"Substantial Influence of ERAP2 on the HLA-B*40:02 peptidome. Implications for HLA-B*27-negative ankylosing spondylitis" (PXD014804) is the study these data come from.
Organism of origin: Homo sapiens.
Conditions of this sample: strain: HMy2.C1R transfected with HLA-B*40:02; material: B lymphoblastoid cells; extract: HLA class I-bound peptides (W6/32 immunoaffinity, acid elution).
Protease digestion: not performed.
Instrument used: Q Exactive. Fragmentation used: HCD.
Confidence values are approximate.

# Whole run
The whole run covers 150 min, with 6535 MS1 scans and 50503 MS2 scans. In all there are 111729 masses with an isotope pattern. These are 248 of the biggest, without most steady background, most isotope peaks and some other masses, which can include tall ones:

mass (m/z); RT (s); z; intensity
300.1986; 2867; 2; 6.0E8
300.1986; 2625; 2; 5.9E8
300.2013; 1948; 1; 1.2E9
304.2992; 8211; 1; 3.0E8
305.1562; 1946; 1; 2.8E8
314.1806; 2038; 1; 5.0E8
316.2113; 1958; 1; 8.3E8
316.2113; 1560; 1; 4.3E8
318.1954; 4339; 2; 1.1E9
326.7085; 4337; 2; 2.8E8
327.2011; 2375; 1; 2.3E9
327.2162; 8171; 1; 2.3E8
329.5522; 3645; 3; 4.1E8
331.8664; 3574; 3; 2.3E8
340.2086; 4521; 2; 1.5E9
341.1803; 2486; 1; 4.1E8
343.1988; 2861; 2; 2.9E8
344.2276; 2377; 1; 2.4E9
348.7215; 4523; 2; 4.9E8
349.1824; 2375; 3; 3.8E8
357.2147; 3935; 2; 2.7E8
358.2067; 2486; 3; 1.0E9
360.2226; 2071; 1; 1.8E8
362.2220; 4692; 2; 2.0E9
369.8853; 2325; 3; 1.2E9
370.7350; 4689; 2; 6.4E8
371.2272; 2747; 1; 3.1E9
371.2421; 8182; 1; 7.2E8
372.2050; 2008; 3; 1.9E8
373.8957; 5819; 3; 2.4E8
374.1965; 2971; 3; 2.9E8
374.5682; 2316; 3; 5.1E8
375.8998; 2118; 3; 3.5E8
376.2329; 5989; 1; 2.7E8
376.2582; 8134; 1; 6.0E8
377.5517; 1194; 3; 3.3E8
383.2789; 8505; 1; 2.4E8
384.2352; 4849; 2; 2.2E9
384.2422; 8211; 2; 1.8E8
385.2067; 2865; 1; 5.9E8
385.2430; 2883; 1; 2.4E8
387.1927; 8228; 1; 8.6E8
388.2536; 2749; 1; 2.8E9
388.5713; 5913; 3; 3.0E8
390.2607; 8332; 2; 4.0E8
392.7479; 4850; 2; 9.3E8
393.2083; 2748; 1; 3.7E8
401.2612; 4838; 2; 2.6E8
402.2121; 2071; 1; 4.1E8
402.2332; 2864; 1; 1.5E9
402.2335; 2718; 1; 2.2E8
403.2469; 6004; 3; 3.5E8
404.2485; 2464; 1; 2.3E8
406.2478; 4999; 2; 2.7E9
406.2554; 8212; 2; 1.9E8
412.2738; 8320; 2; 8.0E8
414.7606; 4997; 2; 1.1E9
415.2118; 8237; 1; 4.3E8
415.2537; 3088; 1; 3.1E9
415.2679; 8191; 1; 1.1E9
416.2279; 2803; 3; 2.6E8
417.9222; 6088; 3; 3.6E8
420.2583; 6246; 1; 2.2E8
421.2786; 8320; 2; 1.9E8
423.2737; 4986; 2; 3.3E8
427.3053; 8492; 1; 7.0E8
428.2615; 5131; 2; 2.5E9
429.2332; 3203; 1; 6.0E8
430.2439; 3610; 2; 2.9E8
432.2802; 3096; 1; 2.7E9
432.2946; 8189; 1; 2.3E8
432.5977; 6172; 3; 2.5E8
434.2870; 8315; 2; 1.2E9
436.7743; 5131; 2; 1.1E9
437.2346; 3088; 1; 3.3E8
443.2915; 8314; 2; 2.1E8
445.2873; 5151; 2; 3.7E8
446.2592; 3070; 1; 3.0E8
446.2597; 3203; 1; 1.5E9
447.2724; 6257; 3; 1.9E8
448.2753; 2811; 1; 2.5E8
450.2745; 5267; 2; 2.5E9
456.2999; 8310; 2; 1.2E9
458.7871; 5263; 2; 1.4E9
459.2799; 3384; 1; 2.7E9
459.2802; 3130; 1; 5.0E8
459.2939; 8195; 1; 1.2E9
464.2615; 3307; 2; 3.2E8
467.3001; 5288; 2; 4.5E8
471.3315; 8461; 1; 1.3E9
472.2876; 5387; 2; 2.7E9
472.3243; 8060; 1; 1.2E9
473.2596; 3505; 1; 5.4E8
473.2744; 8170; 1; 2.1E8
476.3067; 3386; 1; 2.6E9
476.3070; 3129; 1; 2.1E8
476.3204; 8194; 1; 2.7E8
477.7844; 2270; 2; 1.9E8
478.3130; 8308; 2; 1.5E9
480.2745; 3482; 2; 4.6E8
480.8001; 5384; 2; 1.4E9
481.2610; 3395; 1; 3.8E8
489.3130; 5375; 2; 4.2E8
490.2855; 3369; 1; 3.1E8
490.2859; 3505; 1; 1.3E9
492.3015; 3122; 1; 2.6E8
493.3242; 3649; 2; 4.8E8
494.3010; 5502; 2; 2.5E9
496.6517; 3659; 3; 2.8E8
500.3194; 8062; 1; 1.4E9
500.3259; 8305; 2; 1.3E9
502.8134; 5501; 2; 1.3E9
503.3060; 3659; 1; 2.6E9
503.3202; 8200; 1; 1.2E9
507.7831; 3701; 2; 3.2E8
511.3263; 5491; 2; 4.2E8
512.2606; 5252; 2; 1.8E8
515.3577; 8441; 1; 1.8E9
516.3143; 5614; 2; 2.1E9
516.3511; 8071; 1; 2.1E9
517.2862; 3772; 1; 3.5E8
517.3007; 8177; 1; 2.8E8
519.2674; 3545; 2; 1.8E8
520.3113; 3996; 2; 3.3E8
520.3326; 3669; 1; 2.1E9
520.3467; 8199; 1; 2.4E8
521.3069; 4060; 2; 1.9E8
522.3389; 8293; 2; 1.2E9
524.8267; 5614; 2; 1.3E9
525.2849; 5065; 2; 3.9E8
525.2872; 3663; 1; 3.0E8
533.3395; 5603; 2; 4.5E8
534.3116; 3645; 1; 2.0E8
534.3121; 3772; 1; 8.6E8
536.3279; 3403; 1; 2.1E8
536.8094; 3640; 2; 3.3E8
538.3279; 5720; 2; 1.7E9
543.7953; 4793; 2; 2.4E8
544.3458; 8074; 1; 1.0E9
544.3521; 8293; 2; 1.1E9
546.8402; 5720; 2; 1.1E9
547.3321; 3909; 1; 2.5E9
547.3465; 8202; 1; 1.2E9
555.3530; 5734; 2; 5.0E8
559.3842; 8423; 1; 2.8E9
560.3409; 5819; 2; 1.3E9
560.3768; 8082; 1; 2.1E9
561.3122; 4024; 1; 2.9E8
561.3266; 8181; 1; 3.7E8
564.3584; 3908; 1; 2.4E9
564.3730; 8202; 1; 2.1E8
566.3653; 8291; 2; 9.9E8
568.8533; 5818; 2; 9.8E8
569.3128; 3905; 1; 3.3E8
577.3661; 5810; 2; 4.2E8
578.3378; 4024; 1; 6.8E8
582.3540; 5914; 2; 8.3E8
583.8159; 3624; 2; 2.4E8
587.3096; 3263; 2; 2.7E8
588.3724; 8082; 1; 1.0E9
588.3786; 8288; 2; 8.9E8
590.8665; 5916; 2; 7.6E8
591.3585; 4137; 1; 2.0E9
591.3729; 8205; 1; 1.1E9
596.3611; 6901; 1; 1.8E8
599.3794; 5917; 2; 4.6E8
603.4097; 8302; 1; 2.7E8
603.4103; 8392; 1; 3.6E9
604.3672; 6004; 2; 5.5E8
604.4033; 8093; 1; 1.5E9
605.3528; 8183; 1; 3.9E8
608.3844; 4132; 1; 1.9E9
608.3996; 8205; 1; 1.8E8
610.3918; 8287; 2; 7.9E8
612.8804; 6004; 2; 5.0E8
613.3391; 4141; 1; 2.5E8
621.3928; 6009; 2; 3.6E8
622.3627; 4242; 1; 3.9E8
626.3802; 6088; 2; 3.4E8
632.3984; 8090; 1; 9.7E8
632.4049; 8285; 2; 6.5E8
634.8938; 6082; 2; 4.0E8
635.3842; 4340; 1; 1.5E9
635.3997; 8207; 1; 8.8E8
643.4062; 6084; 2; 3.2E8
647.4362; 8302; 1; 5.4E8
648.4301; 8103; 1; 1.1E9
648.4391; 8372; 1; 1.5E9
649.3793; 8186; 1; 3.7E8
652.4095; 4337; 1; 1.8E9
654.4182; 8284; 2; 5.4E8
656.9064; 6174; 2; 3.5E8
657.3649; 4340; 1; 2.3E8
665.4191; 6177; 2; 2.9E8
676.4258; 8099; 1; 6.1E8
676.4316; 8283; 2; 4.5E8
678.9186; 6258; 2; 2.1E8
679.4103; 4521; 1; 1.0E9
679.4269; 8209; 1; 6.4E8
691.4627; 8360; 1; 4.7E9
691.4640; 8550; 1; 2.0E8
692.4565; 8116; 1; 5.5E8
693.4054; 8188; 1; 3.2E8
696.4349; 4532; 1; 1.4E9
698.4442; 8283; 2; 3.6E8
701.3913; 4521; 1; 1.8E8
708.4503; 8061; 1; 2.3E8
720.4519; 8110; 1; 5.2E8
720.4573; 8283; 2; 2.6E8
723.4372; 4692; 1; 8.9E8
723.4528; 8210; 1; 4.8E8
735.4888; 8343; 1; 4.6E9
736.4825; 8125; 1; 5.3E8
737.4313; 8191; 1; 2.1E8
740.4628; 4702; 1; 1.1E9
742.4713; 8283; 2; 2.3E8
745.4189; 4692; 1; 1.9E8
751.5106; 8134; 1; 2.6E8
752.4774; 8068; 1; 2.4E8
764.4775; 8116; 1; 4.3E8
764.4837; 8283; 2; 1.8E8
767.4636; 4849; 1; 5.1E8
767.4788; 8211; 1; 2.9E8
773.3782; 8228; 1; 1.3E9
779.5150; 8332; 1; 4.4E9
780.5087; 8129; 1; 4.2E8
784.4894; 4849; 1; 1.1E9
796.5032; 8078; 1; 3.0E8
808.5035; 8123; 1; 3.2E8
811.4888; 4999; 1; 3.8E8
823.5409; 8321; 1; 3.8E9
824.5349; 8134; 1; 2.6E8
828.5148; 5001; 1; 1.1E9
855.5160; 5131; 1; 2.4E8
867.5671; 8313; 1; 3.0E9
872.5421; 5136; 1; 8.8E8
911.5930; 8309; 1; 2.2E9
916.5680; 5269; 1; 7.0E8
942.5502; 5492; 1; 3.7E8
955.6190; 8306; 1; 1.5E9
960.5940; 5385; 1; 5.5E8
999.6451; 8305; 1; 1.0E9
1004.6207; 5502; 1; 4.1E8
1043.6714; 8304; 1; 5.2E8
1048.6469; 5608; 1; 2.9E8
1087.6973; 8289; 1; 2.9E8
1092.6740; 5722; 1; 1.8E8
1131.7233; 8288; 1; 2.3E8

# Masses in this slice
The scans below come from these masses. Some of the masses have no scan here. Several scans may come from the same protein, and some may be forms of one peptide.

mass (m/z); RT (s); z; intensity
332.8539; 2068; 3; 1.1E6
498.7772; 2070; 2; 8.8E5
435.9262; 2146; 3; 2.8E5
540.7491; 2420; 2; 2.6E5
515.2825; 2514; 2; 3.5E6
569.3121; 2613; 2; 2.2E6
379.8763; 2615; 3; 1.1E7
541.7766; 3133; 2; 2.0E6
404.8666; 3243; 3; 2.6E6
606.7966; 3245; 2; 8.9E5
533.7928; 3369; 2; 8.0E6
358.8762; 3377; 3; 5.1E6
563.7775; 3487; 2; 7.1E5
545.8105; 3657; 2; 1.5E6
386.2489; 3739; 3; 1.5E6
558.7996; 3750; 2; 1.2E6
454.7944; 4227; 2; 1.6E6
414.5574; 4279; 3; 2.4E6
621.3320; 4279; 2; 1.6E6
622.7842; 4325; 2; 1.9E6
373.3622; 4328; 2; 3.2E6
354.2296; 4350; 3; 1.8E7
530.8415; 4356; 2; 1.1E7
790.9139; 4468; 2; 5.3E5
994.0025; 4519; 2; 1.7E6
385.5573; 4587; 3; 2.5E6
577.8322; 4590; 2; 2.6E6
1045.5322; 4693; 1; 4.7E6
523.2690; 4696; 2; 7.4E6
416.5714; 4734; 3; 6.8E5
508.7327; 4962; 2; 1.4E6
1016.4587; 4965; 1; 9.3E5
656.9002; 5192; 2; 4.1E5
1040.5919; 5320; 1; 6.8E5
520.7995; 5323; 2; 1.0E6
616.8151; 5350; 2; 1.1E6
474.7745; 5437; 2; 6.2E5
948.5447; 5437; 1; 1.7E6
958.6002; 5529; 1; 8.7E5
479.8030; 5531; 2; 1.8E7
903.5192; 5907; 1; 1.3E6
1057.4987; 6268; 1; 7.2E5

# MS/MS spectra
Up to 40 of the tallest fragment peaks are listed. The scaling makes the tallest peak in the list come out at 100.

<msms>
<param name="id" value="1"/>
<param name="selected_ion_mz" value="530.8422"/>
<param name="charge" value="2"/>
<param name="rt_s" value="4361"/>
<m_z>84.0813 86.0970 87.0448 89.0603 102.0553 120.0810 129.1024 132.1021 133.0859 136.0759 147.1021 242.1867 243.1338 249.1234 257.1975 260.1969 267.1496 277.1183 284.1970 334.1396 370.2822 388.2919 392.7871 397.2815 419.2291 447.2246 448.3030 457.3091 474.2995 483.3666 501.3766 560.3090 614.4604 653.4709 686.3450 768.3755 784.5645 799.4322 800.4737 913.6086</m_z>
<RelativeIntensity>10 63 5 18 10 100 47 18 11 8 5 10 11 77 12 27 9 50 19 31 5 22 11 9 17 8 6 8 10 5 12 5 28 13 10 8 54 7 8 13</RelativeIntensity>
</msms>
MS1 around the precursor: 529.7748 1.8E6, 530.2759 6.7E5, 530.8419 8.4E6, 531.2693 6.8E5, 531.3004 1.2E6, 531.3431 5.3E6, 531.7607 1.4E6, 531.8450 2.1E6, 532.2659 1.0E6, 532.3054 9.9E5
Peptide: FEGILIKKL - firm
Protein: Bcl-2-related protein A1 (BCL2A1, Q16548)
Peak assignments:
- 84.0813: immonium K-NH3
- 86.0970: immonium L/I
- 102.0553: immonium E
- 120.0810: immonium F
- 132.1021: y1
- 242.1867: y2-H2O
- 249.1234: a2
- 257.1975: internal KK
- 260.1969: y2
- 277.1183: b2
- 284.1970: internal GIL
- 334.1396: b3
- 370.2822: y3-H2O
- 388.2919: y3
- 392.7871: y7^2
- 397.2815: internal GILI
- 419.2291: a4
- 447.2246: b4
- 448.3030: y8-H2O^2
- 457.3091: y8^2
- 483.3666: y4-H2O
- 501.3766: y4
- 560.3090: b5
- 614.4604: y5
- 784.5645: y7
- 913.6086: y8

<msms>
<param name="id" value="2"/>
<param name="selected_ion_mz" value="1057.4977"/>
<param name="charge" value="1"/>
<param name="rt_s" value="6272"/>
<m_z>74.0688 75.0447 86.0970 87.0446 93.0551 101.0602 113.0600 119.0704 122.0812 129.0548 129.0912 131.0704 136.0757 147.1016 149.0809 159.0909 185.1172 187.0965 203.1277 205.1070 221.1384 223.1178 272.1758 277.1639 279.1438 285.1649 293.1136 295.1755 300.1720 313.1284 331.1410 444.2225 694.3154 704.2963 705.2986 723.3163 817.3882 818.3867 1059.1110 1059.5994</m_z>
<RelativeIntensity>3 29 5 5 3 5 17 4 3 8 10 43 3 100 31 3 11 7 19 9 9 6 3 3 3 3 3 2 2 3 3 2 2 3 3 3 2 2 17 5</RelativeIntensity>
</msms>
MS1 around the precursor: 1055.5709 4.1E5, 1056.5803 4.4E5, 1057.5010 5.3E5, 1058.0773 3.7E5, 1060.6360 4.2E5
Peptide: YEVGSWIGF - tentative
Protein: Very-long-chain enoyl-CoA reductase (TECR, Q9NZ01), if the peptide is right
Peak assignments:
- 86.0970: immonium L/I
- 136.0757: immonium Y
- 159.0909: immonium W
- 293.1136: b2
- 704.2963: b6-H2O
- 817.3882: b7-H2O
- 818.3867: b7-H2O iso1

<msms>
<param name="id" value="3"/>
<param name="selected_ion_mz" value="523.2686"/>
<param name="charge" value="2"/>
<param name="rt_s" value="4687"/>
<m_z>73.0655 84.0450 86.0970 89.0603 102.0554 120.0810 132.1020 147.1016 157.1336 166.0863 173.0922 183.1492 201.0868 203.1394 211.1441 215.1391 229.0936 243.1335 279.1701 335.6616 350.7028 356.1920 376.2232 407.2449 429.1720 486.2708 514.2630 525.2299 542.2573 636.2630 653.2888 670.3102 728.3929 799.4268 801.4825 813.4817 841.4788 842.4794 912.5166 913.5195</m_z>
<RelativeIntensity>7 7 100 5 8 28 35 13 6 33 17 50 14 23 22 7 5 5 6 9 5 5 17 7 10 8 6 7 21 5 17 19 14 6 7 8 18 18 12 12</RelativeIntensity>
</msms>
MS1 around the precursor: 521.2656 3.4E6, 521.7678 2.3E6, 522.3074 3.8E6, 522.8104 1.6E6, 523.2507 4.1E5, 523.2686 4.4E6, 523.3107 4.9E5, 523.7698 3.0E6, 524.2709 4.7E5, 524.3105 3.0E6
Peptide: AENNIQPIF - firm
Protein: Integrin beta-2 (ITGB2, P05107)
Peak assignments:
- 84.0450: immonium E-H2O
- 86.0970: immonium L/I
- 102.0554: immonium E
- 120.0810: immonium F
- 166.0863: y1
- 173.0922: a2
- 183.1492: internal PI-CO
- 201.0868: b2
- 211.1441: internal PI
- 229.0936: internal NN
- 279.1701: y2
- 356.1920: internal NIQ
- 376.2232: y3
- 429.1720: b4
- 486.2708: y4-H2O
- 514.2630: precursor-H2O^2
- 525.2299: b5-NH3
- 542.2573: b5
- 653.2888: b6-NH3
- 670.3102: b6

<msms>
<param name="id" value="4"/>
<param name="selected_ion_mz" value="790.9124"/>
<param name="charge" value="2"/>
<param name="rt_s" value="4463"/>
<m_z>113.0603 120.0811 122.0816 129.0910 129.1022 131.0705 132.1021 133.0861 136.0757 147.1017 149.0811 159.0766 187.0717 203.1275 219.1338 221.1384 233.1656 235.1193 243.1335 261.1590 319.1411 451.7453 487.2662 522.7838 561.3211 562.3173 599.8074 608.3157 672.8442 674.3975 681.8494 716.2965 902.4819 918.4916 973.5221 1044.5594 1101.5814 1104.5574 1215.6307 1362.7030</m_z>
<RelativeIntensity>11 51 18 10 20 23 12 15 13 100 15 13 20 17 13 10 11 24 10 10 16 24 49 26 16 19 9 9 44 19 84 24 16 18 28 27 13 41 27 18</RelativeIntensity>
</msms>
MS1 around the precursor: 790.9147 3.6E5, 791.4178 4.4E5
Peptide: no reliable match

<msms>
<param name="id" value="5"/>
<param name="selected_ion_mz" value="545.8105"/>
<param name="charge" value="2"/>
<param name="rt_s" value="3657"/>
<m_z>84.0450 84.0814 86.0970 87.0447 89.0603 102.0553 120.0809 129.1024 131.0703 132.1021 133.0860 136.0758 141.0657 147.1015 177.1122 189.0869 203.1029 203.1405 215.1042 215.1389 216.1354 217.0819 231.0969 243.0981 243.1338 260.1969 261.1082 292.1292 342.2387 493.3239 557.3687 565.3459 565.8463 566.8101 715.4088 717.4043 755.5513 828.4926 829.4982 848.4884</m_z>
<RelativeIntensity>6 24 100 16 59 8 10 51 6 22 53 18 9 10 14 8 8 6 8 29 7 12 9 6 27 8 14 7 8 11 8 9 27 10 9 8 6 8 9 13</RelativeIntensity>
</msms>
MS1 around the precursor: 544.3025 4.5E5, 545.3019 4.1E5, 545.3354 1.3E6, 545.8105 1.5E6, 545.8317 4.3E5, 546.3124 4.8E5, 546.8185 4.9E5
Peptide: IEYQSKPLL - firm
Protein: Acyl-CoA (8-3)-desaturase (FADS1, O60427)
Peak assignments:
- 84.0450: immonium E-H2O
- 84.0814: immonium K-NH3
- 86.0970: immonium L/I
- 102.0553: immonium E
- 132.1021: y1
- 136.0758: immonium Y
- 215.1389: a2
- 243.1338: b2
- 342.2387: y3
- 557.3687: y5
- 848.4884: y7

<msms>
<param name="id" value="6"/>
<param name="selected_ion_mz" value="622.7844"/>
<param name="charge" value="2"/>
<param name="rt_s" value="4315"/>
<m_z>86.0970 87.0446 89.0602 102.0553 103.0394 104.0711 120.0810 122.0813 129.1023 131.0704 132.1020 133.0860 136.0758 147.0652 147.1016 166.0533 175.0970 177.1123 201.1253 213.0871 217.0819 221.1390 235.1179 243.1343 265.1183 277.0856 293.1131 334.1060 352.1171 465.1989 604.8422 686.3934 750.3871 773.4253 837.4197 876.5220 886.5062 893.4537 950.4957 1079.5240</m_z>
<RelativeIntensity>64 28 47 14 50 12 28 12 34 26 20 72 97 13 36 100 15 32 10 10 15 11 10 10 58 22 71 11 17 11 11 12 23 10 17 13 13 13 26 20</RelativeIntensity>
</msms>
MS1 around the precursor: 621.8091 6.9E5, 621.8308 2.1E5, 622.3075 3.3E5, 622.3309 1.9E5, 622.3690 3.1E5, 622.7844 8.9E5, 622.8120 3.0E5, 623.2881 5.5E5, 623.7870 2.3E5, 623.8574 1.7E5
Peptide: KEFNFNLGEM(ox) - good
Protein: Magnesium transporter NIPA1 (NIPA1, Q7RTP0)
Peak assignments:
- 86.0970: immonium L/I
- 102.0553: immonium E
- 120.0810: immonium F
- 166.0533: y1
- 277.0856: y2-H2O
- 334.1060: y3-H2O
- 352.1171: y3
- 465.1989: y4
- 893.4537: b7
- 1079.5240: b9

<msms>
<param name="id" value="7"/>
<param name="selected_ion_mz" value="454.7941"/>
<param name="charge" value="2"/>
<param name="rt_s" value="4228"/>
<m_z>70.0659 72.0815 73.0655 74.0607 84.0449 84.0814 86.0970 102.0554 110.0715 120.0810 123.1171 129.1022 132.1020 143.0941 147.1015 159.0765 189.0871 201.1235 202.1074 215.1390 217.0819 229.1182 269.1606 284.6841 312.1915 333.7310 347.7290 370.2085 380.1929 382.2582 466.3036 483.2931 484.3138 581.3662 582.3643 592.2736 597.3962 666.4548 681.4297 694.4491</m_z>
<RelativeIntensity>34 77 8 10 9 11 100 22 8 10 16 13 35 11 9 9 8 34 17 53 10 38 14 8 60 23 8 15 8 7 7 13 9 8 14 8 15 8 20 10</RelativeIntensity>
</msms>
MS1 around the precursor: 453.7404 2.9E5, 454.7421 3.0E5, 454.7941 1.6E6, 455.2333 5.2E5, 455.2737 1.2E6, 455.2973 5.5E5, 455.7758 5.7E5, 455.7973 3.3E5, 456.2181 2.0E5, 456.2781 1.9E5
Peptide: LEKLLPPV - good
Protein: Acyl-protein thioesterase 2 (LYPLA2, O95372)
Peak assignments:
- 70.0659: immonium P
- 72.0815: immonium V
- 84.0449: immonium E-H2O
- 84.0814: immonium K-NH3
- 86.0970: immonium L/I
- 102.0554: immonium E
- 215.1390: y2
- 312.1915: y3
- 333.7310: y6^2
- 347.7290: b6^2
- 466.3036: b4-H2O
- 484.3138: b4
- 597.3962: b5
- 666.4548: y6
- 694.4491: b6
Apparently also in the isolation window: VEVVITHL (2+, m/z 455.27): y1 132.1020, b2 229.1182, y2 269.1606, y3 370.2085, y4 483.2931, y5 582.3643, y6 681.4297

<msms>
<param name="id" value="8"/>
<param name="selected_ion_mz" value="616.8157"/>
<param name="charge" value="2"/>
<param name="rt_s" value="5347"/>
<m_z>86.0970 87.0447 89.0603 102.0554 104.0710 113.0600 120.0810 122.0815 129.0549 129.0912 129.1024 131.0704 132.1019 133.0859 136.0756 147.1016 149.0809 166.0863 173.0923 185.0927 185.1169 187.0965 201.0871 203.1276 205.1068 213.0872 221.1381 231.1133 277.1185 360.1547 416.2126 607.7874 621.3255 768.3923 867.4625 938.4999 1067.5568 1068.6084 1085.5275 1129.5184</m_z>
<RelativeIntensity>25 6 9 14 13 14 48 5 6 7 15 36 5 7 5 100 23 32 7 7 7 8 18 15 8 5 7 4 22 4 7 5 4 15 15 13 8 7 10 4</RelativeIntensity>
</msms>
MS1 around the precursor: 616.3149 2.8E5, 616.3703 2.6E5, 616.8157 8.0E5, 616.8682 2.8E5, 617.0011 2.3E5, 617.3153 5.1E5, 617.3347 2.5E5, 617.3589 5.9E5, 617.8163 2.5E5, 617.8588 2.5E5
Peptide: KEISYFVAEF - firm
Protein: Bcl-2-related protein A1 (BCL2A1, Q16548)
Peak assignments:
- 86.0970: immonium L/I
- 102.0554: immonium E
- 120.0810: immonium F
- 136.0756: immonium Y
- 166.0863: y1
- 277.1185: y2-H2O
- 621.3255: b5
- 768.3923: b6
- 867.4625: b7
- 938.4999: b8

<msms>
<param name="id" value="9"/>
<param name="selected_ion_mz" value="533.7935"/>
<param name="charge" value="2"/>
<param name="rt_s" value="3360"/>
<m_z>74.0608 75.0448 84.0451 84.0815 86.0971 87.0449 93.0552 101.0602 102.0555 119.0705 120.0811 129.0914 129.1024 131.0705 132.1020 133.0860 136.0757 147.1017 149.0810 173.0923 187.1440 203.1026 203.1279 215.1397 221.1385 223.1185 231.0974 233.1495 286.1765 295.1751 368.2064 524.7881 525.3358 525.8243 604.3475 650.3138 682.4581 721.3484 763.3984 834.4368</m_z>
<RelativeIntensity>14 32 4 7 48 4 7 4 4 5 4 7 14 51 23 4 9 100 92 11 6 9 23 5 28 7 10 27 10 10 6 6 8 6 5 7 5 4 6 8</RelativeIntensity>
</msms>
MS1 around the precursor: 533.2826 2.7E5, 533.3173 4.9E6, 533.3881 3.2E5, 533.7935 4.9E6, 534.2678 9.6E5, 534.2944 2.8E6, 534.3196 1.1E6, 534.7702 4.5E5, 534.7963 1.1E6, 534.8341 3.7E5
Peptide: TEKQYIATI - good
Protein: Nuclear pore complex protein Nup205 (NUP205, Q92621)
Peak assignments:
- 74.0608: a1
- 84.0451: immonium E-H2O
- 84.0815: immonium K-NH3
- 86.0971: immonium L/I
- 102.0555: immonium E
- 132.1020: y1
- 136.0757: immonium Y
- 203.1026: a2
- 215.1397: y2-H2O
- 231.0974: b2
- 233.1495: y2
- 286.1765: y3-H2O
- 524.7881: precursor-H2O^2
- 650.3138: b5
- 763.3984: b6
- 834.4368: b7

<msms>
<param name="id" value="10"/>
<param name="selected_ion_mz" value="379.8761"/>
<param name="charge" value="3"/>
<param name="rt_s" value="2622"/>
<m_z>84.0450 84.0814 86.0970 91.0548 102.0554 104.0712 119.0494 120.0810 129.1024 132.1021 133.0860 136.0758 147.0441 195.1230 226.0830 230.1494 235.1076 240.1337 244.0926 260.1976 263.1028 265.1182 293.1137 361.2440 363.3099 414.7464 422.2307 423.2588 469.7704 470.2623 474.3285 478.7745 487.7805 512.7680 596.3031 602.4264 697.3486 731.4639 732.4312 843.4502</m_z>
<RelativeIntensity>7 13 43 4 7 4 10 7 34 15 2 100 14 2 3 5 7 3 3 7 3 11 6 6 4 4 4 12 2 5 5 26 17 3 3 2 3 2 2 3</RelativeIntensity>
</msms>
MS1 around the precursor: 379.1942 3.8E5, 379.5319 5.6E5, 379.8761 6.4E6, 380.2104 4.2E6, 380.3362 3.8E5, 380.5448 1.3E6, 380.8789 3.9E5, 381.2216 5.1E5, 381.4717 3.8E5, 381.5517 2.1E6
Peptide: YENEKLTKL - firm
Protein: Interferon-induced helicase C domain-containing protein 1 (IFIH1, Q9BYX4)
Peak assignments:
- 84.0450: immonium E-H2O
- 84.0814: immonium K-NH3
- 86.0970: immonium L/I
- 102.0554: immonium E
- 132.1021: y1
- 136.0758: immonium Y
- 226.0830: internal EN-H2O
- 230.1494: internal TK
- 244.0926: internal EN
- 260.1976: y2
- 265.1182: a2
- 293.1137: b2
- 361.2440: y3
- 414.7464: y7-NH3^2
- 423.2588: y7^2
- 474.3285: y4
- 478.7745: y8-H2O^2
- 487.7805: y8^2
- 602.4264: y5
- 731.4639: y6

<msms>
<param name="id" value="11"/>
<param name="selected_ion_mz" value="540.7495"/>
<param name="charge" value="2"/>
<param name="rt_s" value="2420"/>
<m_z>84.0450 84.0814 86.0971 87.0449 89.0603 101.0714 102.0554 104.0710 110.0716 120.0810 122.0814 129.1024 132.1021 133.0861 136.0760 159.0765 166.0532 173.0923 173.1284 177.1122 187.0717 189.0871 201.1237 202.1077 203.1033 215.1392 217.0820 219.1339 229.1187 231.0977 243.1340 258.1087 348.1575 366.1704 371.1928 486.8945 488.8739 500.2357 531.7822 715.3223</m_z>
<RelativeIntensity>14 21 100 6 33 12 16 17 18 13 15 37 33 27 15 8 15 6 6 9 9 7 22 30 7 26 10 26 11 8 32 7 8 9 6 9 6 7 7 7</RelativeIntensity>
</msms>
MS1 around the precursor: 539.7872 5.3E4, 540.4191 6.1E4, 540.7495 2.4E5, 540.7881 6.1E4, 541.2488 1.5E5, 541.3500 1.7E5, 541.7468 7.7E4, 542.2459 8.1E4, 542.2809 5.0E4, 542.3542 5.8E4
Peptide: IEQESQM(ox)SL - firm
Protein: PMS1 protein homolog 1 (PMS1, P54277)
Peak assignments:
- 84.0450: immonium E-H2O
- 86.0971: immonium L/I
- 101.0714: immonium Q
- 102.0554: immonium E
- 132.1021: y1
- 189.0871: internal ES-CO
- 201.1237: y2-H2O
- 215.1392: a2
- 217.0820: internal ES
- 219.1339: y2
- 243.1340: b2
- 258.1087: internal EQ
- 348.1575: y3-H2O
- 366.1704: y3
- 371.1928: b3
- 500.2357: b4
- 715.3223: b6

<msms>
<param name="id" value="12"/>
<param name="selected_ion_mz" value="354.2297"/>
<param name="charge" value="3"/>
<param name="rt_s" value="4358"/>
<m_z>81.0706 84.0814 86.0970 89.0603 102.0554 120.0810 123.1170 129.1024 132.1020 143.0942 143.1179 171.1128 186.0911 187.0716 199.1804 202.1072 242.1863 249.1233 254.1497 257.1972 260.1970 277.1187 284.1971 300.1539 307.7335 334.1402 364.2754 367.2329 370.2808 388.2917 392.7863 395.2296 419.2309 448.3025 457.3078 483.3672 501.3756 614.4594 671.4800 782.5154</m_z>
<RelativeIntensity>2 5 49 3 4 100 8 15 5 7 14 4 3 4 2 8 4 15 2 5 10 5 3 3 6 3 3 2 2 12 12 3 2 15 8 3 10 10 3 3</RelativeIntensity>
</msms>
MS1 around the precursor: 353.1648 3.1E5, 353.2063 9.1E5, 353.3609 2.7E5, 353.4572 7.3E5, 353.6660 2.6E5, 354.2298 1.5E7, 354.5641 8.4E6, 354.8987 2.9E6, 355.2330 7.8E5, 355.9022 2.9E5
The same neutral mass as scan 1, in a different charge state and at about the same time. Recurring here: that scan's b3, y1, y2, y3, y4, y5, y7^2 and y8^2.
Peptide: FEGILIKKL - firm
Protein: Bcl-2-related protein A1 (BCL2A1, Q16548)
Peak assignments:
- 84.0814: immonium K-NH3
- 86.0970: immonium L/I
- 102.0554: immonium E
- 120.0810: immonium F
- 132.1020: y1
- 143.1179: internal GI-CO
- 171.1128: internal GI
- 187.0716: internal EG
- 242.1863: y2-H2O
- 249.1233: a2
- 257.1972: internal KK
- 260.1970: y2
- 277.1187: b2
- 284.1971: internal GIL
- 300.1539: internal EGI
- 307.7335: y5^2
- 334.1402: b3
- 364.2754: y6^2
- 370.2808: y3-H2O
- 388.2917: y3
- 392.7863: y7^2
- 448.3025: y8-H2O^2
- 457.3078: y8^2
- 483.3672: y4-H2O
- 501.3756: y4
- 614.4594: y5

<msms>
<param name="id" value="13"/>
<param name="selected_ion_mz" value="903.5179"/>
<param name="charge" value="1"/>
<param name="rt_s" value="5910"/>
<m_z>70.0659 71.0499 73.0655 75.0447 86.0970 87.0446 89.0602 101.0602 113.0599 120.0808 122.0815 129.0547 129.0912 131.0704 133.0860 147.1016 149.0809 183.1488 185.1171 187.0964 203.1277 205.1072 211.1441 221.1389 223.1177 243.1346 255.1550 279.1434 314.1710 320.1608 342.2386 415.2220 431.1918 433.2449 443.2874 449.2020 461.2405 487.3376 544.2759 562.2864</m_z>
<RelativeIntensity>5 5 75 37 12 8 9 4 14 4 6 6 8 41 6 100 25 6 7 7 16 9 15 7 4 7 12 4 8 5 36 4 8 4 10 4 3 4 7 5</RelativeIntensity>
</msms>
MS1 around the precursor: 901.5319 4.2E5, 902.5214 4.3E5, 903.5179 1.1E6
Peptide: IEAFTPLL - firm
Protein: DNA polymerase alpha subunit B (POLA2, Q14181)
Peak assignments:
- 70.0659: immonium P
- 86.0970: immonium L/I
- 120.0808: immonium F
- 243.1346: b2
- 314.1710: b3
- 342.2386: y3
- 433.2449: a4
- 443.2874: y4
- 461.2405: b4
- 544.2759: b5-H2O
- 562.2864: b5

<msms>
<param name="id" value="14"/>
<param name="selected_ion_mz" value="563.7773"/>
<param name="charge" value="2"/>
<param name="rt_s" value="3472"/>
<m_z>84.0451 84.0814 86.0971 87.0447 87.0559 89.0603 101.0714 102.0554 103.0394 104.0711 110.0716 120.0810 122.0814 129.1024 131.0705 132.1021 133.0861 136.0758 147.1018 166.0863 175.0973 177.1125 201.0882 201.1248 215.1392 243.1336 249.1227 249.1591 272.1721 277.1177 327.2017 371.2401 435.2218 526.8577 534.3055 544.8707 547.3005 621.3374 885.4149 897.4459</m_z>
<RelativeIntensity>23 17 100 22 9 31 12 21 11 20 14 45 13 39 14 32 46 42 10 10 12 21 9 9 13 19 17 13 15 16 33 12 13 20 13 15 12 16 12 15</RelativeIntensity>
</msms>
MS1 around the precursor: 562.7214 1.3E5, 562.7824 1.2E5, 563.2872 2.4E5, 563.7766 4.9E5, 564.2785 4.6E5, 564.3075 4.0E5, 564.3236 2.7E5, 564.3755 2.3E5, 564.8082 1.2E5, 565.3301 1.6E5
Peptide: FEM(ox)DISKQL - good
Protein: TBC1 domain family member 4 (TBC1D4, O60343)
Peak assignments:
- 84.0451: immonium E-H2O
- 84.0814: immonium K-NH3
- 86.0971: immonium L/I
- 101.0714: immonium Q
- 102.0554: immonium E
- 120.0810: immonium F
- 132.1021: y1
- 243.1336: y2-NH3
- 249.1227: a2
- 277.1177: b2

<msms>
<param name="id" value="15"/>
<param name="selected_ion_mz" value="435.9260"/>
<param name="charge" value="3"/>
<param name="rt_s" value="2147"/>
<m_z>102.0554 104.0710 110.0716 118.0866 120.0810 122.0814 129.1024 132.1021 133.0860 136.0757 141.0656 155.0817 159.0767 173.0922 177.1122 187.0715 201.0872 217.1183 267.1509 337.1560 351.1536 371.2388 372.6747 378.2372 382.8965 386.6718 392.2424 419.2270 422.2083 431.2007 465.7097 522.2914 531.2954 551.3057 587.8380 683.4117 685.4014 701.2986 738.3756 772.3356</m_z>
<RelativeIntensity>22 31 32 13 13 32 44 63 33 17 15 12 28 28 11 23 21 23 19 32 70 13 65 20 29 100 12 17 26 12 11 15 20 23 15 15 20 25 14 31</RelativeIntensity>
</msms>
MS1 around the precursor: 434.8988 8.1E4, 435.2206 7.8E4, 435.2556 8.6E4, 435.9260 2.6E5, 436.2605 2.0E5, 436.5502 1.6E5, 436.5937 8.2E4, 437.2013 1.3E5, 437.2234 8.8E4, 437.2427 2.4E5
Peptide: REKHPDGKILI - good
Protein: ATP-citrate synthase (ACLY, P53396)
Peak assignments:
- 102.0554: immonium E
- 110.0716: immonium H
- 132.1021: y1
- 267.1509: b4-H2O^2
- 378.2372: y7^2
- 522.2914: b9-H2O^2
- 531.2954: b9^2
- 551.3057: b4
- 587.8380: b10^2

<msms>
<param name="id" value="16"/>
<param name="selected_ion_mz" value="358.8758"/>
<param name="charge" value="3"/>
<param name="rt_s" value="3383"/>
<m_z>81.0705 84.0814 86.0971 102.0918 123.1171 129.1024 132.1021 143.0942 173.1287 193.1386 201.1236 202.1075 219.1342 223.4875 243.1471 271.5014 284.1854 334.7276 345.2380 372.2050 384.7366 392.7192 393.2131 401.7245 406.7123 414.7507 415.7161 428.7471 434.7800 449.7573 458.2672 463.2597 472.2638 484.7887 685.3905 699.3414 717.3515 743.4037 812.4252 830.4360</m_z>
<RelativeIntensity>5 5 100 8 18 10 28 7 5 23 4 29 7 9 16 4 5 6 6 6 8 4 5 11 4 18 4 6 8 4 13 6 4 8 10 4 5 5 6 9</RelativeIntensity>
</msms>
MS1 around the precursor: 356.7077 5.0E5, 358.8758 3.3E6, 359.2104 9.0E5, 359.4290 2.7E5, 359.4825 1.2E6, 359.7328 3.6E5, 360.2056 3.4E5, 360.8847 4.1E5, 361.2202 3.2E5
Peptide: SERKEILSL - good
Protein: Cyclin-G2 (CCNG2, Q16589)
Peak assignments:
- 84.0814: immonium K-NH3
- 86.0971: immonium L/I
- 132.1021: y1
- 201.1236: y2-H2O
- 219.1342: y2
- 372.2050: b6^2
- 428.7471: b7^2
- 463.2597: b8-H2O^2
- 472.2638: b8^2
- 743.4037: b6

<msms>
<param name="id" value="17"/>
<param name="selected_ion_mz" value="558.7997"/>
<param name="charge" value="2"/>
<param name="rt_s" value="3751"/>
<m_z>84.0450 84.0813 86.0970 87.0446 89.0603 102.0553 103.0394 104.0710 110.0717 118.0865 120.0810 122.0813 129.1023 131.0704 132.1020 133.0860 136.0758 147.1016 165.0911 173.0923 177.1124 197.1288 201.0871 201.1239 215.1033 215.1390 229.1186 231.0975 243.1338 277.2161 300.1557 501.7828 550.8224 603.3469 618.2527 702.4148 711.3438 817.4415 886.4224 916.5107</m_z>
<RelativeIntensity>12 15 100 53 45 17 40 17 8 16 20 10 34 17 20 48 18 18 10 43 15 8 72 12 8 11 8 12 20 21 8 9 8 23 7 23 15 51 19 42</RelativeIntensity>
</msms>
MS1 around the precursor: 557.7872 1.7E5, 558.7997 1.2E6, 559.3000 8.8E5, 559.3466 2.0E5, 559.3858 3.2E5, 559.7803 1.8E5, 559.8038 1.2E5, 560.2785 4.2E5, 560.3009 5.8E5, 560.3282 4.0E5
Peptide: AEVDVTRDIV - firm
Protein: Parafibromin (CDC73, Q6P1J9)
Peak assignments:
- 84.0450: immonium E-H2O
- 86.0970: immonium L/I
- 102.0553: immonium E
- 118.0865: y1
- 173.0923: a2
- 201.0871: b2
- 201.1239: internal VT
- 215.1033: internal VD
- 229.1186: internal EV
- 300.1557: b3
- 603.3469: y5
- 702.4148: y6
- 817.4415: y7
- 886.4224: b8
- 916.5107: y8

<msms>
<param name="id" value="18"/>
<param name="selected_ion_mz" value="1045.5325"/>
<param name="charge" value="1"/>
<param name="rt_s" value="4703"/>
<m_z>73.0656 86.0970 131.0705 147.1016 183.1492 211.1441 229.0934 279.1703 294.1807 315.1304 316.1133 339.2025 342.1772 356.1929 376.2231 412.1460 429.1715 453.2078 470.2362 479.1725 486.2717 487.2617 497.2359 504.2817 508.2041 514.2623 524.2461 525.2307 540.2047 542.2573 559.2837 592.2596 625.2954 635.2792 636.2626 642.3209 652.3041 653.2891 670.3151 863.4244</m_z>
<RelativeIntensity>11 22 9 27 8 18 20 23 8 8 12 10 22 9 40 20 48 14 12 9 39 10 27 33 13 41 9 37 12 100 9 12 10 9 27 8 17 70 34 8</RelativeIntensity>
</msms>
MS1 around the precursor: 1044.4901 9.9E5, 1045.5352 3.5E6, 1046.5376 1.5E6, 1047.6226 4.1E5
The same neutral mass as scan 3, at another charge and at about the same time. The peaks in common include that scan's b4, b5, b6, y2 and y3.
Peptide: AENNIQPIF - firm
Protein: Integrin beta-2 (ITGB2, P05107)
Peak assignments:
- 86.0970: immonium L/I
- 183.1492: internal PI-CO
- 211.1441: internal PI
- 229.0934: internal NN
- 279.1703: y2
- 315.1304: b3
- 339.2025: internal IQP
- 342.1772: internal NNI
- 356.1929: internal NIQ
- 376.2231: y3
- 412.1460: b4-NH3
- 429.1715: b4
- 470.2362: internal NNIQ
- 486.2717: y4-H2O
- 504.2817: y4
- 514.2623: a5
- 524.2461: b5-H2O
- 525.2307: b5-NH3
- 542.2573: b5
- 642.3209: a6
- 652.3041: b6-H2O
- 653.2891: b6-NH3
- 670.3151: b6
- 863.4244: b8-NH3

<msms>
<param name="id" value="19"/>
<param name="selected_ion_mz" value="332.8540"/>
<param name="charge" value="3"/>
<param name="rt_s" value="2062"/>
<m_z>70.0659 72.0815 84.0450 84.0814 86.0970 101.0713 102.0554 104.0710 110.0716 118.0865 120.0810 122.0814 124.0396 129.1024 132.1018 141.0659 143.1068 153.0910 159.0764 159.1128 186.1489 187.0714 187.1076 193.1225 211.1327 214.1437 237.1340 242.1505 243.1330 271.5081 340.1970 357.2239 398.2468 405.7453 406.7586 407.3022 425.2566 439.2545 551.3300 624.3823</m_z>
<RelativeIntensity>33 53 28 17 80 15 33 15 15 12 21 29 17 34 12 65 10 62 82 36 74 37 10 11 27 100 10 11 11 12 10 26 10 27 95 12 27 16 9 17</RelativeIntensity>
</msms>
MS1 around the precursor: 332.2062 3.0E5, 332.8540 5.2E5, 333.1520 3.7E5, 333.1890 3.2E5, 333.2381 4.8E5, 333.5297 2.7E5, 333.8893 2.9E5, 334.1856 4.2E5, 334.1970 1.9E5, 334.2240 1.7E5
Peptide: GESVKVHQL - good
Protein: Regulator of nonsense transcripts 2 (UPF2, Q9HAU5)
Peak assignments:
- 72.0815: immonium V
- 84.0450: immonium E-H2O
- 84.0814: immonium K-NH3
- 86.0970: immonium L/I
- 101.0713: immonium Q
- 102.0554: immonium E
- 110.0716: immonium H
- 132.1018: y1
- 159.0764: a2
- 187.0714: b2
- 242.1505: y2-H2O
- 243.1330: y2-NH3
- 405.7453: y7^2
- 624.3823: y5

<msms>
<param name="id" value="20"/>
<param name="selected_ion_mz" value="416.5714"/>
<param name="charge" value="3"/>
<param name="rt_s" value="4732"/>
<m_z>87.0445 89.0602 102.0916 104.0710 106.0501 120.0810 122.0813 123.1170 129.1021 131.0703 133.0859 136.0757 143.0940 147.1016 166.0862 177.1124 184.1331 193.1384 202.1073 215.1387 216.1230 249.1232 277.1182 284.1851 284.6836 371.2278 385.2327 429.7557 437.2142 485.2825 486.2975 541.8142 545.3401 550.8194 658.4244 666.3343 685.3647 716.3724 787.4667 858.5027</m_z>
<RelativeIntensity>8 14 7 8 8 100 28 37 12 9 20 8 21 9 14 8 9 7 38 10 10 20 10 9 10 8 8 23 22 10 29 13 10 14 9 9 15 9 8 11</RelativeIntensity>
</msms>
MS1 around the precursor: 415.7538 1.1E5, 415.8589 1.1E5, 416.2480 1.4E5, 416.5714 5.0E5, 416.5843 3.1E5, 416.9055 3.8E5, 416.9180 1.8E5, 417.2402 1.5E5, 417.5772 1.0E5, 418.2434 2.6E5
Peptide: FEIAELKERL - firm
Protein: YEATS domain-containing protein 4 (YEATS4, O95619)
Peak assignments:
- 120.0810: immonium F
- 249.1232: a2
- 277.1182: b2
- 371.2278: internal ELK
- 385.2327: y6-H2O^2
- 429.7557: y7^2
- 486.2975: y8^2
- 541.8142: y9-H2O^2
- 545.3401: y4
- 550.8194: y9^2
- 658.4244: y5
- 787.4667: y6
- 858.5027: y7

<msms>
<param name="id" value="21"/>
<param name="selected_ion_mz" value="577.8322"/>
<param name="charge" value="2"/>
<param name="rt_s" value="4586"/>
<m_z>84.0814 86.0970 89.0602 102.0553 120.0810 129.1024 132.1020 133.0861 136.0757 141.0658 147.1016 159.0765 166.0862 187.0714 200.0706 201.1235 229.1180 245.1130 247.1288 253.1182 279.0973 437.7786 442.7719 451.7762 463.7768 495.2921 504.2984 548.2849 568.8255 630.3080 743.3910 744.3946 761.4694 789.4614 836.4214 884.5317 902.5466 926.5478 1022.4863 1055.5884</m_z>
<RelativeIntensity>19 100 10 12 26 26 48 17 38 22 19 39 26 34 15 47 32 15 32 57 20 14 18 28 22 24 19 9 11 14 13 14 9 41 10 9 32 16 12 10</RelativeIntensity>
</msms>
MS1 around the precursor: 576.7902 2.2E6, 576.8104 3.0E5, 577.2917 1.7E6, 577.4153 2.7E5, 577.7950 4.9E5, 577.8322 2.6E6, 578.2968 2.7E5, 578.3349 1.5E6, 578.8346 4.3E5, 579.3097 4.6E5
Peptide: VEYRIKISF - firm
Protein: Rho GDP-dissociation inhibitor 1 (ARHGDIA, P52565)
Peak assignments:
- 84.0814: immonium K-NH3
- 86.0970: immonium L/I
- 102.0553: immonium E
- 120.0810: immonium F
- 136.0757: immonium Y
- 166.0862: y1
- 201.1235: a2
- 229.1180: b2
- 253.1182: y2
- 442.7719: b7-H2O^2
- 451.7762: b7^2
- 463.7768: y7^2
- 495.2921: b8^2
- 548.2849: b4
- 568.8255: precursor-H2O^2
- 761.4694: a6
- 789.4614: b6
- 884.5317: b7-H2O
- 902.5466: b7
- 926.5478: y7
- 1055.5884: y8

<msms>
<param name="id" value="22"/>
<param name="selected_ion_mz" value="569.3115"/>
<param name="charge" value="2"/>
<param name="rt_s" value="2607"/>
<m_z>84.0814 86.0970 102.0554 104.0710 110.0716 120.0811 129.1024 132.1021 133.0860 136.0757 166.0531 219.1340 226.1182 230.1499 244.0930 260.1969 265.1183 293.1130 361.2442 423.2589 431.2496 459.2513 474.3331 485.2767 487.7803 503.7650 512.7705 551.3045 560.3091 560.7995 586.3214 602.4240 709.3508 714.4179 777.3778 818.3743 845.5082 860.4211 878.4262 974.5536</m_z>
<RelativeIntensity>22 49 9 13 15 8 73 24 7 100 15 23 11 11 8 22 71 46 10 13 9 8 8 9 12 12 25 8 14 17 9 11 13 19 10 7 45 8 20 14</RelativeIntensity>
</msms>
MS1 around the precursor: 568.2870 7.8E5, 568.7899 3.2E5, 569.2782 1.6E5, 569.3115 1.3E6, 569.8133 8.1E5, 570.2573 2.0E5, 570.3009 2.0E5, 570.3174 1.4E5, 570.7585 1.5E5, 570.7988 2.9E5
Same neutral mass as scan 10, at another charge and at about the same time. The peaks in common include that scan's b2, y1, y2, y3, y4, y5, y7^2 and y8^2.
Peptide: YENEKLTKL - firm
Protein: Interferon-induced helicase C domain-containing protein 1 (IFIH1, Q9BYX4)
Peak assignments:
- 84.0814: immonium K-NH3
- 86.0970: immonium L/I
- 102.0554: immonium E
- 132.1021: y1
- 136.0757: immonium Y
- 230.1499: internal TK
- 244.0930: internal EN
- 260.1969: y2
- 265.1183: a2
- 293.1130: b2
- 361.2442: y3
- 423.2589: y7^2
- 474.3331: y4
- 487.7803: y8^2
- 503.7650: b8^2
- 560.3091: precursor-H2O^2
- 560.7995: precursor-NH3^2
- 602.4240: y5
- 777.3778: b6
- 845.5082: y7
- 860.4211: b7-H2O
- 878.4262: b7
- 974.5536: y8

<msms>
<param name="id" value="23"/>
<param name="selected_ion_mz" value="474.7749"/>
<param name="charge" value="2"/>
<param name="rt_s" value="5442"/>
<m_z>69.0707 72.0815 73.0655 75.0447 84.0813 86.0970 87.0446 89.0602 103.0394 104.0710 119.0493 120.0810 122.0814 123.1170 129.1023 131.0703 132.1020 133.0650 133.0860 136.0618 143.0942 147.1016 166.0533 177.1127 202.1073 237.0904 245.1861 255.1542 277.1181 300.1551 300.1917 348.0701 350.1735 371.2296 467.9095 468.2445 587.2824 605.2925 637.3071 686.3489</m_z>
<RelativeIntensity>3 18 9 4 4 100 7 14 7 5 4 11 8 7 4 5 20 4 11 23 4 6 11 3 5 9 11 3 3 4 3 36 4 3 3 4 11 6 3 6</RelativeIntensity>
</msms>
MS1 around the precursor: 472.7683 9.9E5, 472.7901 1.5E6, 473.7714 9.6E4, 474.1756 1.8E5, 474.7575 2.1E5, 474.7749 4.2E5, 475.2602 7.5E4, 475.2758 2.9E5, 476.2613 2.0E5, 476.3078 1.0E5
Peptide: FEGATVVIL - firm
Protein: Protein AAR2 homolog (AAR2, Q9Y312)
Peak assignments:
- 72.0815: immonium V
- 86.0970: immonium L/I
- 120.0810: immonium F
- 132.1020: y1
- 245.1861: y2
- 277.1181: b2
- 300.1917: internal TVV
- 371.2296: internal ATVV
- 587.2824: b6-H2O
- 605.2925: b6
- 686.3489: b7-H2O

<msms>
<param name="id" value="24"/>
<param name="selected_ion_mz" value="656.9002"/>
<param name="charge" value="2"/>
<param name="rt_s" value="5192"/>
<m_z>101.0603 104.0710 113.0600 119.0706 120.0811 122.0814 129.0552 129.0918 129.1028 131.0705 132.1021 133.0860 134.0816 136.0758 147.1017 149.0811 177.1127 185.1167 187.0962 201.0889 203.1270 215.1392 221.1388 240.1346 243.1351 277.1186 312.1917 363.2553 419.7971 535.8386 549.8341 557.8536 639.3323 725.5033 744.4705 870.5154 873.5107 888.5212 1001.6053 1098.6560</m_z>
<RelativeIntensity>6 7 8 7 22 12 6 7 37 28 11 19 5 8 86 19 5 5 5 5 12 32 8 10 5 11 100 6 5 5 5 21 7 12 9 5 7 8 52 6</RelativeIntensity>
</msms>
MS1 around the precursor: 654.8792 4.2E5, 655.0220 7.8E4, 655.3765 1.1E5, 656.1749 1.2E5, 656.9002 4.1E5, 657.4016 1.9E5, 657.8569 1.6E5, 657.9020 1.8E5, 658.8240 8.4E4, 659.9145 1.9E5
Relative to scan 7, the neutral mass is about 404.21 Da heavier. Recurring here: that scan's y2 and y3. Moved by the same mass, divided by the ion's charge: scan 7's b4 to 888.5212 (b7 here), b5 to 1001.6053 (b8 here), b6 to 1098.6560 (b9 here), b6^2 to 549.8341 (b9^2 here).
Peptide: KEFLEKLLPPV - good
Protein: Acyl-protein thioesterase 2 (LYPLA2, O95372)
Peak assignments:
- 120.0811: immonium F
- 215.1392: y2
- 240.1346: b2-H2O
- 312.1917: y3
- 549.8341: b9^2
- 870.5154: b7-H2O
- 888.5212: b7
- 1001.6053: b8
- 1098.6560: b9

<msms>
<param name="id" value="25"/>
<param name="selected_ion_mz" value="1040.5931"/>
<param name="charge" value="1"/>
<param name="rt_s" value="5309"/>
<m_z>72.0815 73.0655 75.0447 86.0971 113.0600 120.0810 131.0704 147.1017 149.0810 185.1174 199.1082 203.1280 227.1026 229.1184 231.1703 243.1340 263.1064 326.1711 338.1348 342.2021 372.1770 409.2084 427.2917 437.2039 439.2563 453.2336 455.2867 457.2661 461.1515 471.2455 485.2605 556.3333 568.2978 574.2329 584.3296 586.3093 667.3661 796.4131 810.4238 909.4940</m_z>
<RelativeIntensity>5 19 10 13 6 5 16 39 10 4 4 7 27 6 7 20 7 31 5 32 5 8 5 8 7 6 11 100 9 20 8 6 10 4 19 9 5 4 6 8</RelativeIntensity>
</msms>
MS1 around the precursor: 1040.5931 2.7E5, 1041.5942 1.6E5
Peptide: LEVIEPEVL - good
Protein: Glucocorticoid receptor (NR3C1, P04150)
Peak assignments:
- 72.0815: immonium V
- 86.0971: immonium L/I
- 199.1082: internal EP-CO
- 227.1026: internal EP
- 229.1184: internal EV
- 231.1703: y2
- 243.1340: b2
- 326.1711: internal PEV
- 342.2021: b3
- 427.2917: a4
- 439.2563: y4-H2O
- 455.2867: b4
- 457.2661: y4
- 471.2455: internal EVIE
- 556.3333: a5
- 568.2978: y5-H2O
- 584.3296: b5
- 586.3093: y5
- 810.4238: b7
- 909.4940: b8

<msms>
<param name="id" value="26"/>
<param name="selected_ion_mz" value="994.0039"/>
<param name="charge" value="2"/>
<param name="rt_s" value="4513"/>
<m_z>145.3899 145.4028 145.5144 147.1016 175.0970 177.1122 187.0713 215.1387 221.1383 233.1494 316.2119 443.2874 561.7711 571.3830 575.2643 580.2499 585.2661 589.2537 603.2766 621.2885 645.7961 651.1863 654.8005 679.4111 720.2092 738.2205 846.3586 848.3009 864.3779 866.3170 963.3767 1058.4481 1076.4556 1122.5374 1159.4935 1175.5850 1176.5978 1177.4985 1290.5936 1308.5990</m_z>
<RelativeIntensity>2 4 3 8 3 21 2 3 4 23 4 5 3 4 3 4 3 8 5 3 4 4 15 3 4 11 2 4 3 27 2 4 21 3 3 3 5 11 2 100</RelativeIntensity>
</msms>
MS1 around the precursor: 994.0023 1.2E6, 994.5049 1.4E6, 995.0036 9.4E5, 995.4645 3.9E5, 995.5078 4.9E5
Peptide: no confident match

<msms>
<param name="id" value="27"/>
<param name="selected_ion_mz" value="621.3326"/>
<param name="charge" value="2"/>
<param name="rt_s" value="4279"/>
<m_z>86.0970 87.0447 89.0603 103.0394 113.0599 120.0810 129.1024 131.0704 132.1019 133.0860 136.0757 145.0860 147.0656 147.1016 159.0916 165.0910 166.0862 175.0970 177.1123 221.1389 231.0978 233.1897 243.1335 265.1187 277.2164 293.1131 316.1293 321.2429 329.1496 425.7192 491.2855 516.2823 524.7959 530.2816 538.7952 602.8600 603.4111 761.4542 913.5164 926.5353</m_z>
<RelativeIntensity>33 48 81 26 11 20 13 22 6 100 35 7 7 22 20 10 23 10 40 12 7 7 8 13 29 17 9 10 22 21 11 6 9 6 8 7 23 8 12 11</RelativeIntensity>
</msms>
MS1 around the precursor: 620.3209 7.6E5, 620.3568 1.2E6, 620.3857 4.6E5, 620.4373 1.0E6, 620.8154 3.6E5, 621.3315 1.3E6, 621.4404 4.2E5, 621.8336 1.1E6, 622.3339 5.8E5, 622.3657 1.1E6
Peptide: WEKKVIEYF - good
Protein: Mini-chromosome maintenance complex-binding protein (MCMBP, Q9BTE3)
Peak assignments:
- 86.0970: immonium L/I
- 120.0810: immonium F
- 136.0757: immonium Y
- 159.0916: immonium W
- 166.0862: y1
- 316.1293: b2
- 329.1496: y2
- 530.2816: b8-NH3^2
- 538.7952: b8^2
- 913.5164: b7
- 926.5353: y7

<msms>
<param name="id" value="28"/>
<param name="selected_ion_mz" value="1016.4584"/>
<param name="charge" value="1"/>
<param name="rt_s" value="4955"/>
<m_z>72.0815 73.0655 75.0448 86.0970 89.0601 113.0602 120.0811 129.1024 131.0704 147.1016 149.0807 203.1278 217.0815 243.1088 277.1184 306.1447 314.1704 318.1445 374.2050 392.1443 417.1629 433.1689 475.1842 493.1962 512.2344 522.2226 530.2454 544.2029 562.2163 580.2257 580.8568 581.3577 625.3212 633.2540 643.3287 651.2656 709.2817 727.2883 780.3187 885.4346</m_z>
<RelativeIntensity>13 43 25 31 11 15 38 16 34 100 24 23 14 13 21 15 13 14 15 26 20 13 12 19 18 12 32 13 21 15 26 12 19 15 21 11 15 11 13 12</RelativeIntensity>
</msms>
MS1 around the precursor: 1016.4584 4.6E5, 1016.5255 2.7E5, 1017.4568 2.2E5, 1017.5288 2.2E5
Peptide: FEDTSFASL - firm
Protein: ATP-dependent RNA helicase DDX18 (DDX18, Q9NVP1)
Peak assignments:
- 86.0970: immonium L/I
- 120.0811: immonium F
- 277.1184: b2
- 306.1447: internal SFA
- 392.1443: b3
- 475.1842: b4-H2O
- 493.1962: b4
- 562.2163: b5-H2O
- 580.2257: b5
- 625.3212: y6
- 709.2817: b6-H2O
- 727.2883: b6
- 780.3187: b7-H2O

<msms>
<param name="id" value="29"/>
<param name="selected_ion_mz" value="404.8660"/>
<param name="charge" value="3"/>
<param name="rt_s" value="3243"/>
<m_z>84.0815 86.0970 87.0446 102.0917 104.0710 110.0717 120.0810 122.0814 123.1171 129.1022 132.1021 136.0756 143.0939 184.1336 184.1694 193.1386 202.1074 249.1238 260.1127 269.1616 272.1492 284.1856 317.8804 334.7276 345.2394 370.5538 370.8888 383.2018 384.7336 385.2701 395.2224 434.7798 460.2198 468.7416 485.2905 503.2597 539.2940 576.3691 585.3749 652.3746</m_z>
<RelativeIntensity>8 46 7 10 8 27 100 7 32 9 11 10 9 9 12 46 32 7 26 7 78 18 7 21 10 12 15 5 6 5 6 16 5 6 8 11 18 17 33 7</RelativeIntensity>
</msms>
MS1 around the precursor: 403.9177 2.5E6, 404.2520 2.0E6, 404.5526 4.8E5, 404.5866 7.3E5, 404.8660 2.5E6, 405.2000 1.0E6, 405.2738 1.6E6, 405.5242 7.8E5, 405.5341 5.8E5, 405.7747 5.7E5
Peptide: FEM(ox)HIGVNHL - firm
Protein: Retinol dehydrogenase 11 (RDH11, Q8TC12)
Peak assignments:
- 86.0970: immonium L/I
- 110.0717: immonium H
- 120.0810: immonium F
- 132.1021: y1
- 249.1238: a2
- 269.1616: y2
- 383.2018: y3
- 395.2224: y7^2
- 468.7416: y8^2
- 539.2940: y5
- 652.3746: y6

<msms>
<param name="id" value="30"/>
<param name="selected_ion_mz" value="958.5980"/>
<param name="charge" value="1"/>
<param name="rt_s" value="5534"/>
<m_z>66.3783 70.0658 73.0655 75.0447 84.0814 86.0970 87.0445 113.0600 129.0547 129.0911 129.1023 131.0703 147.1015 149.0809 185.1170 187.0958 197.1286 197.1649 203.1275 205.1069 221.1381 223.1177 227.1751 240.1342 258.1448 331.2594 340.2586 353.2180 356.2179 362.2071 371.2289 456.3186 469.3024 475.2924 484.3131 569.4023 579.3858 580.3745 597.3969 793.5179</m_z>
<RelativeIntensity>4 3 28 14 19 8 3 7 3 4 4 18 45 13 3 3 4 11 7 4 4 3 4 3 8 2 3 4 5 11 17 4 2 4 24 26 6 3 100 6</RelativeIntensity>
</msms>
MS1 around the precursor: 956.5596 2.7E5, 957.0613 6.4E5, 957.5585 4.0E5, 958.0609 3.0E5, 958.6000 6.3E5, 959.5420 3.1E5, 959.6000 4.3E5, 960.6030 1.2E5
Peptide: KEILIPVF - firm
Protein: ATP-citrate synthase (ACLY, P53396)
Peak assignments:
- 70.0658: immonium P
- 84.0814: immonium K-NH3
- 86.0970: immonium L/I
- 197.1286: internal PV
- 227.1751: internal IL
- 258.1448: b2
- 340.2586: internal ILI
- 356.2179: internal EIL
- 362.2071: y3
- 371.2289: b3
- 456.3186: a4
- 469.3024: internal EILI
- 475.2924: y4
- 484.3131: b4
- 569.4023: a5
- 579.3858: b5-H2O
- 580.3745: b5-NH3
- 597.3969: b5
- 793.5179: b7

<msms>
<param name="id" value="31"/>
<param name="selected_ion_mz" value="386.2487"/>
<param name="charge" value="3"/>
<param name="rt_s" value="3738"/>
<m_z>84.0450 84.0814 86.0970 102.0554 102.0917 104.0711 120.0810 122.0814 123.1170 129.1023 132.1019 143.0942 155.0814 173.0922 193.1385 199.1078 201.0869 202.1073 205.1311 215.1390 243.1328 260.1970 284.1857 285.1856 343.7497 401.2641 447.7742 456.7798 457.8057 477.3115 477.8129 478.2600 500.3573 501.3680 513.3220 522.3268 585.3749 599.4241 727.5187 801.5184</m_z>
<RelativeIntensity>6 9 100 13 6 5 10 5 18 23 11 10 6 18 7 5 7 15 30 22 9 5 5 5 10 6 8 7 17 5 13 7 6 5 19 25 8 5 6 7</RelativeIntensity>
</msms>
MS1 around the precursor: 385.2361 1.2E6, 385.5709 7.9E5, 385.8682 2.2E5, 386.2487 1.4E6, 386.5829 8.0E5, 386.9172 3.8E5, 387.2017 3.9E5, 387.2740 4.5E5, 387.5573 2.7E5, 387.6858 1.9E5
Peptide: IELDGKKIKL - firm
Protein: Ras-related protein Rab-8B (RAB8B, Q92930)
Peak assignments:
- 84.0450: immonium E-H2O
- 84.0814: immonium K-NH3
- 86.0970: immonium L/I
- 102.0554: immonium E
- 132.1019: y1
- 215.1390: a2
- 243.1328: b2
- 260.1970: y2
- 343.7497: y6^2
- 401.2641: y7^2
- 457.8057: y8^2
- 513.3220: b9^2
- 522.3268: y9^2
- 801.5184: y7

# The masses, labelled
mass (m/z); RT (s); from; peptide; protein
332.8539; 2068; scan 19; GESVKVHQL; UPF2
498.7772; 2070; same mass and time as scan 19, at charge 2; GESVKVHQL; UPF2
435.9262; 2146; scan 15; REKHPDGKILI; ACLY
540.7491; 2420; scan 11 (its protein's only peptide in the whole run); IEQESQM(ox)SL; PMS1 (rests on one peptide)
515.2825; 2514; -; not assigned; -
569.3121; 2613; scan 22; YENEKLTKL; IFIH1
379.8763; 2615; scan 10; YENEKLTKL; IFIH1
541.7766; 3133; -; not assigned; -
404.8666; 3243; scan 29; FEM(ox)HIGVNHL; RDH11
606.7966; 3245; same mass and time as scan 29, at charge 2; FEM(ox)HIGVNHL; RDH11
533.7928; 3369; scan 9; TEKQYIATI; NUP205
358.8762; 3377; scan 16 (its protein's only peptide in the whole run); SERKEILSL; CCNG2 (rests on one peptide)
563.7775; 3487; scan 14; FEM(ox)DISKQL; TBC1D4
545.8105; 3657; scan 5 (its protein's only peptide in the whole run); IEYQSKPLL; FADS1 (rests on one peptide)
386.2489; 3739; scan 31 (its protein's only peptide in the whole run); IELDGKKIKL; RAB8B (rests on one peptide)
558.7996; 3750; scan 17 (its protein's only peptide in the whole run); AEVDVTRDIV; CDC73 (rests on one peptide)
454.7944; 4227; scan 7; LEKLLPPV; LYPLA2
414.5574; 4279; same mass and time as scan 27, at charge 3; WEKKVIEYF; MCMBP
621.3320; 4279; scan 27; WEKKVIEYF; MCMBP
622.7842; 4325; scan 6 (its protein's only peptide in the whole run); KEFNFNLGEM(ox); NIPA1 (rests on one peptide)
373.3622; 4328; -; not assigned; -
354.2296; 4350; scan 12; FEGILIKKL; BCL2A1
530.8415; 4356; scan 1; FEGILIKKL; BCL2A1
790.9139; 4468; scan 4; not assigned; -
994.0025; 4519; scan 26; not assigned; -
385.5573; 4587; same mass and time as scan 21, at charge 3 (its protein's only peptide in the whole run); VEYRIKISF; ARHGDIA (rests on one peptide)
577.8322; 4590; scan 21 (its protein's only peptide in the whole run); VEYRIKISF; ARHGDIA (rests on one peptide)
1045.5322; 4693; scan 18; AENNIQPIF; ITGB2
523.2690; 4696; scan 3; AENNIQPIF; ITGB2
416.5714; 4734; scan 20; FEIAELKERL; YEATS4
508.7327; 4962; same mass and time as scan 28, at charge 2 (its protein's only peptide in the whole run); FEDTSFASL; DDX18 (rests on one peptide)
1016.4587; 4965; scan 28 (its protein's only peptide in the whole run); FEDTSFASL; DDX18 (rests on one peptide)
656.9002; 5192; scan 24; KEFLEKLLPPV; LYPLA2
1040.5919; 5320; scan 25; LEVIEPEVL; NR3C1
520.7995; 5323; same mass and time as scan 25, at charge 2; LEVIEPEVL; NR3C1
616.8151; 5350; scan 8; KEISYFVAEF; BCL2A1
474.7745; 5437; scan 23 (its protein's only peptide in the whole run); FEGATVVIL; AAR2 (rests on one peptide)
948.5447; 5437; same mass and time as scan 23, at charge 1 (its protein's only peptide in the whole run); FEGATVVIL; AAR2 (rests on one peptide)
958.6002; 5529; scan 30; KEILIPVF; ACLY
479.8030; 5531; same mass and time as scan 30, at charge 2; KEILIPVF; ACLY
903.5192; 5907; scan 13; IEAFTPLL; POLA2
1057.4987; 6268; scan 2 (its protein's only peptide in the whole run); YEVGSWIGF (uncertain); TECR, if the peptide is right (rests on one peptide)

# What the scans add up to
- Scans 1, 8 and 12: 2 peptides of Bcl-2-related protein A1 (BCL2A1, Q16548). These scans cover residues 95-103 and 116-125 of its 175 residues.
- Scans 7 and 24: 2 peptides of Acyl-protein thioesterase 2 (LYPLA2, O95372). These scans cover residues 221-231 of its 231 residues.
- Scans 15 and 30: 2 peptides of ATP-citrate synthase (ACLY, P53396). These scans cover residues 329-339 and 546-553 of its 1101 residues.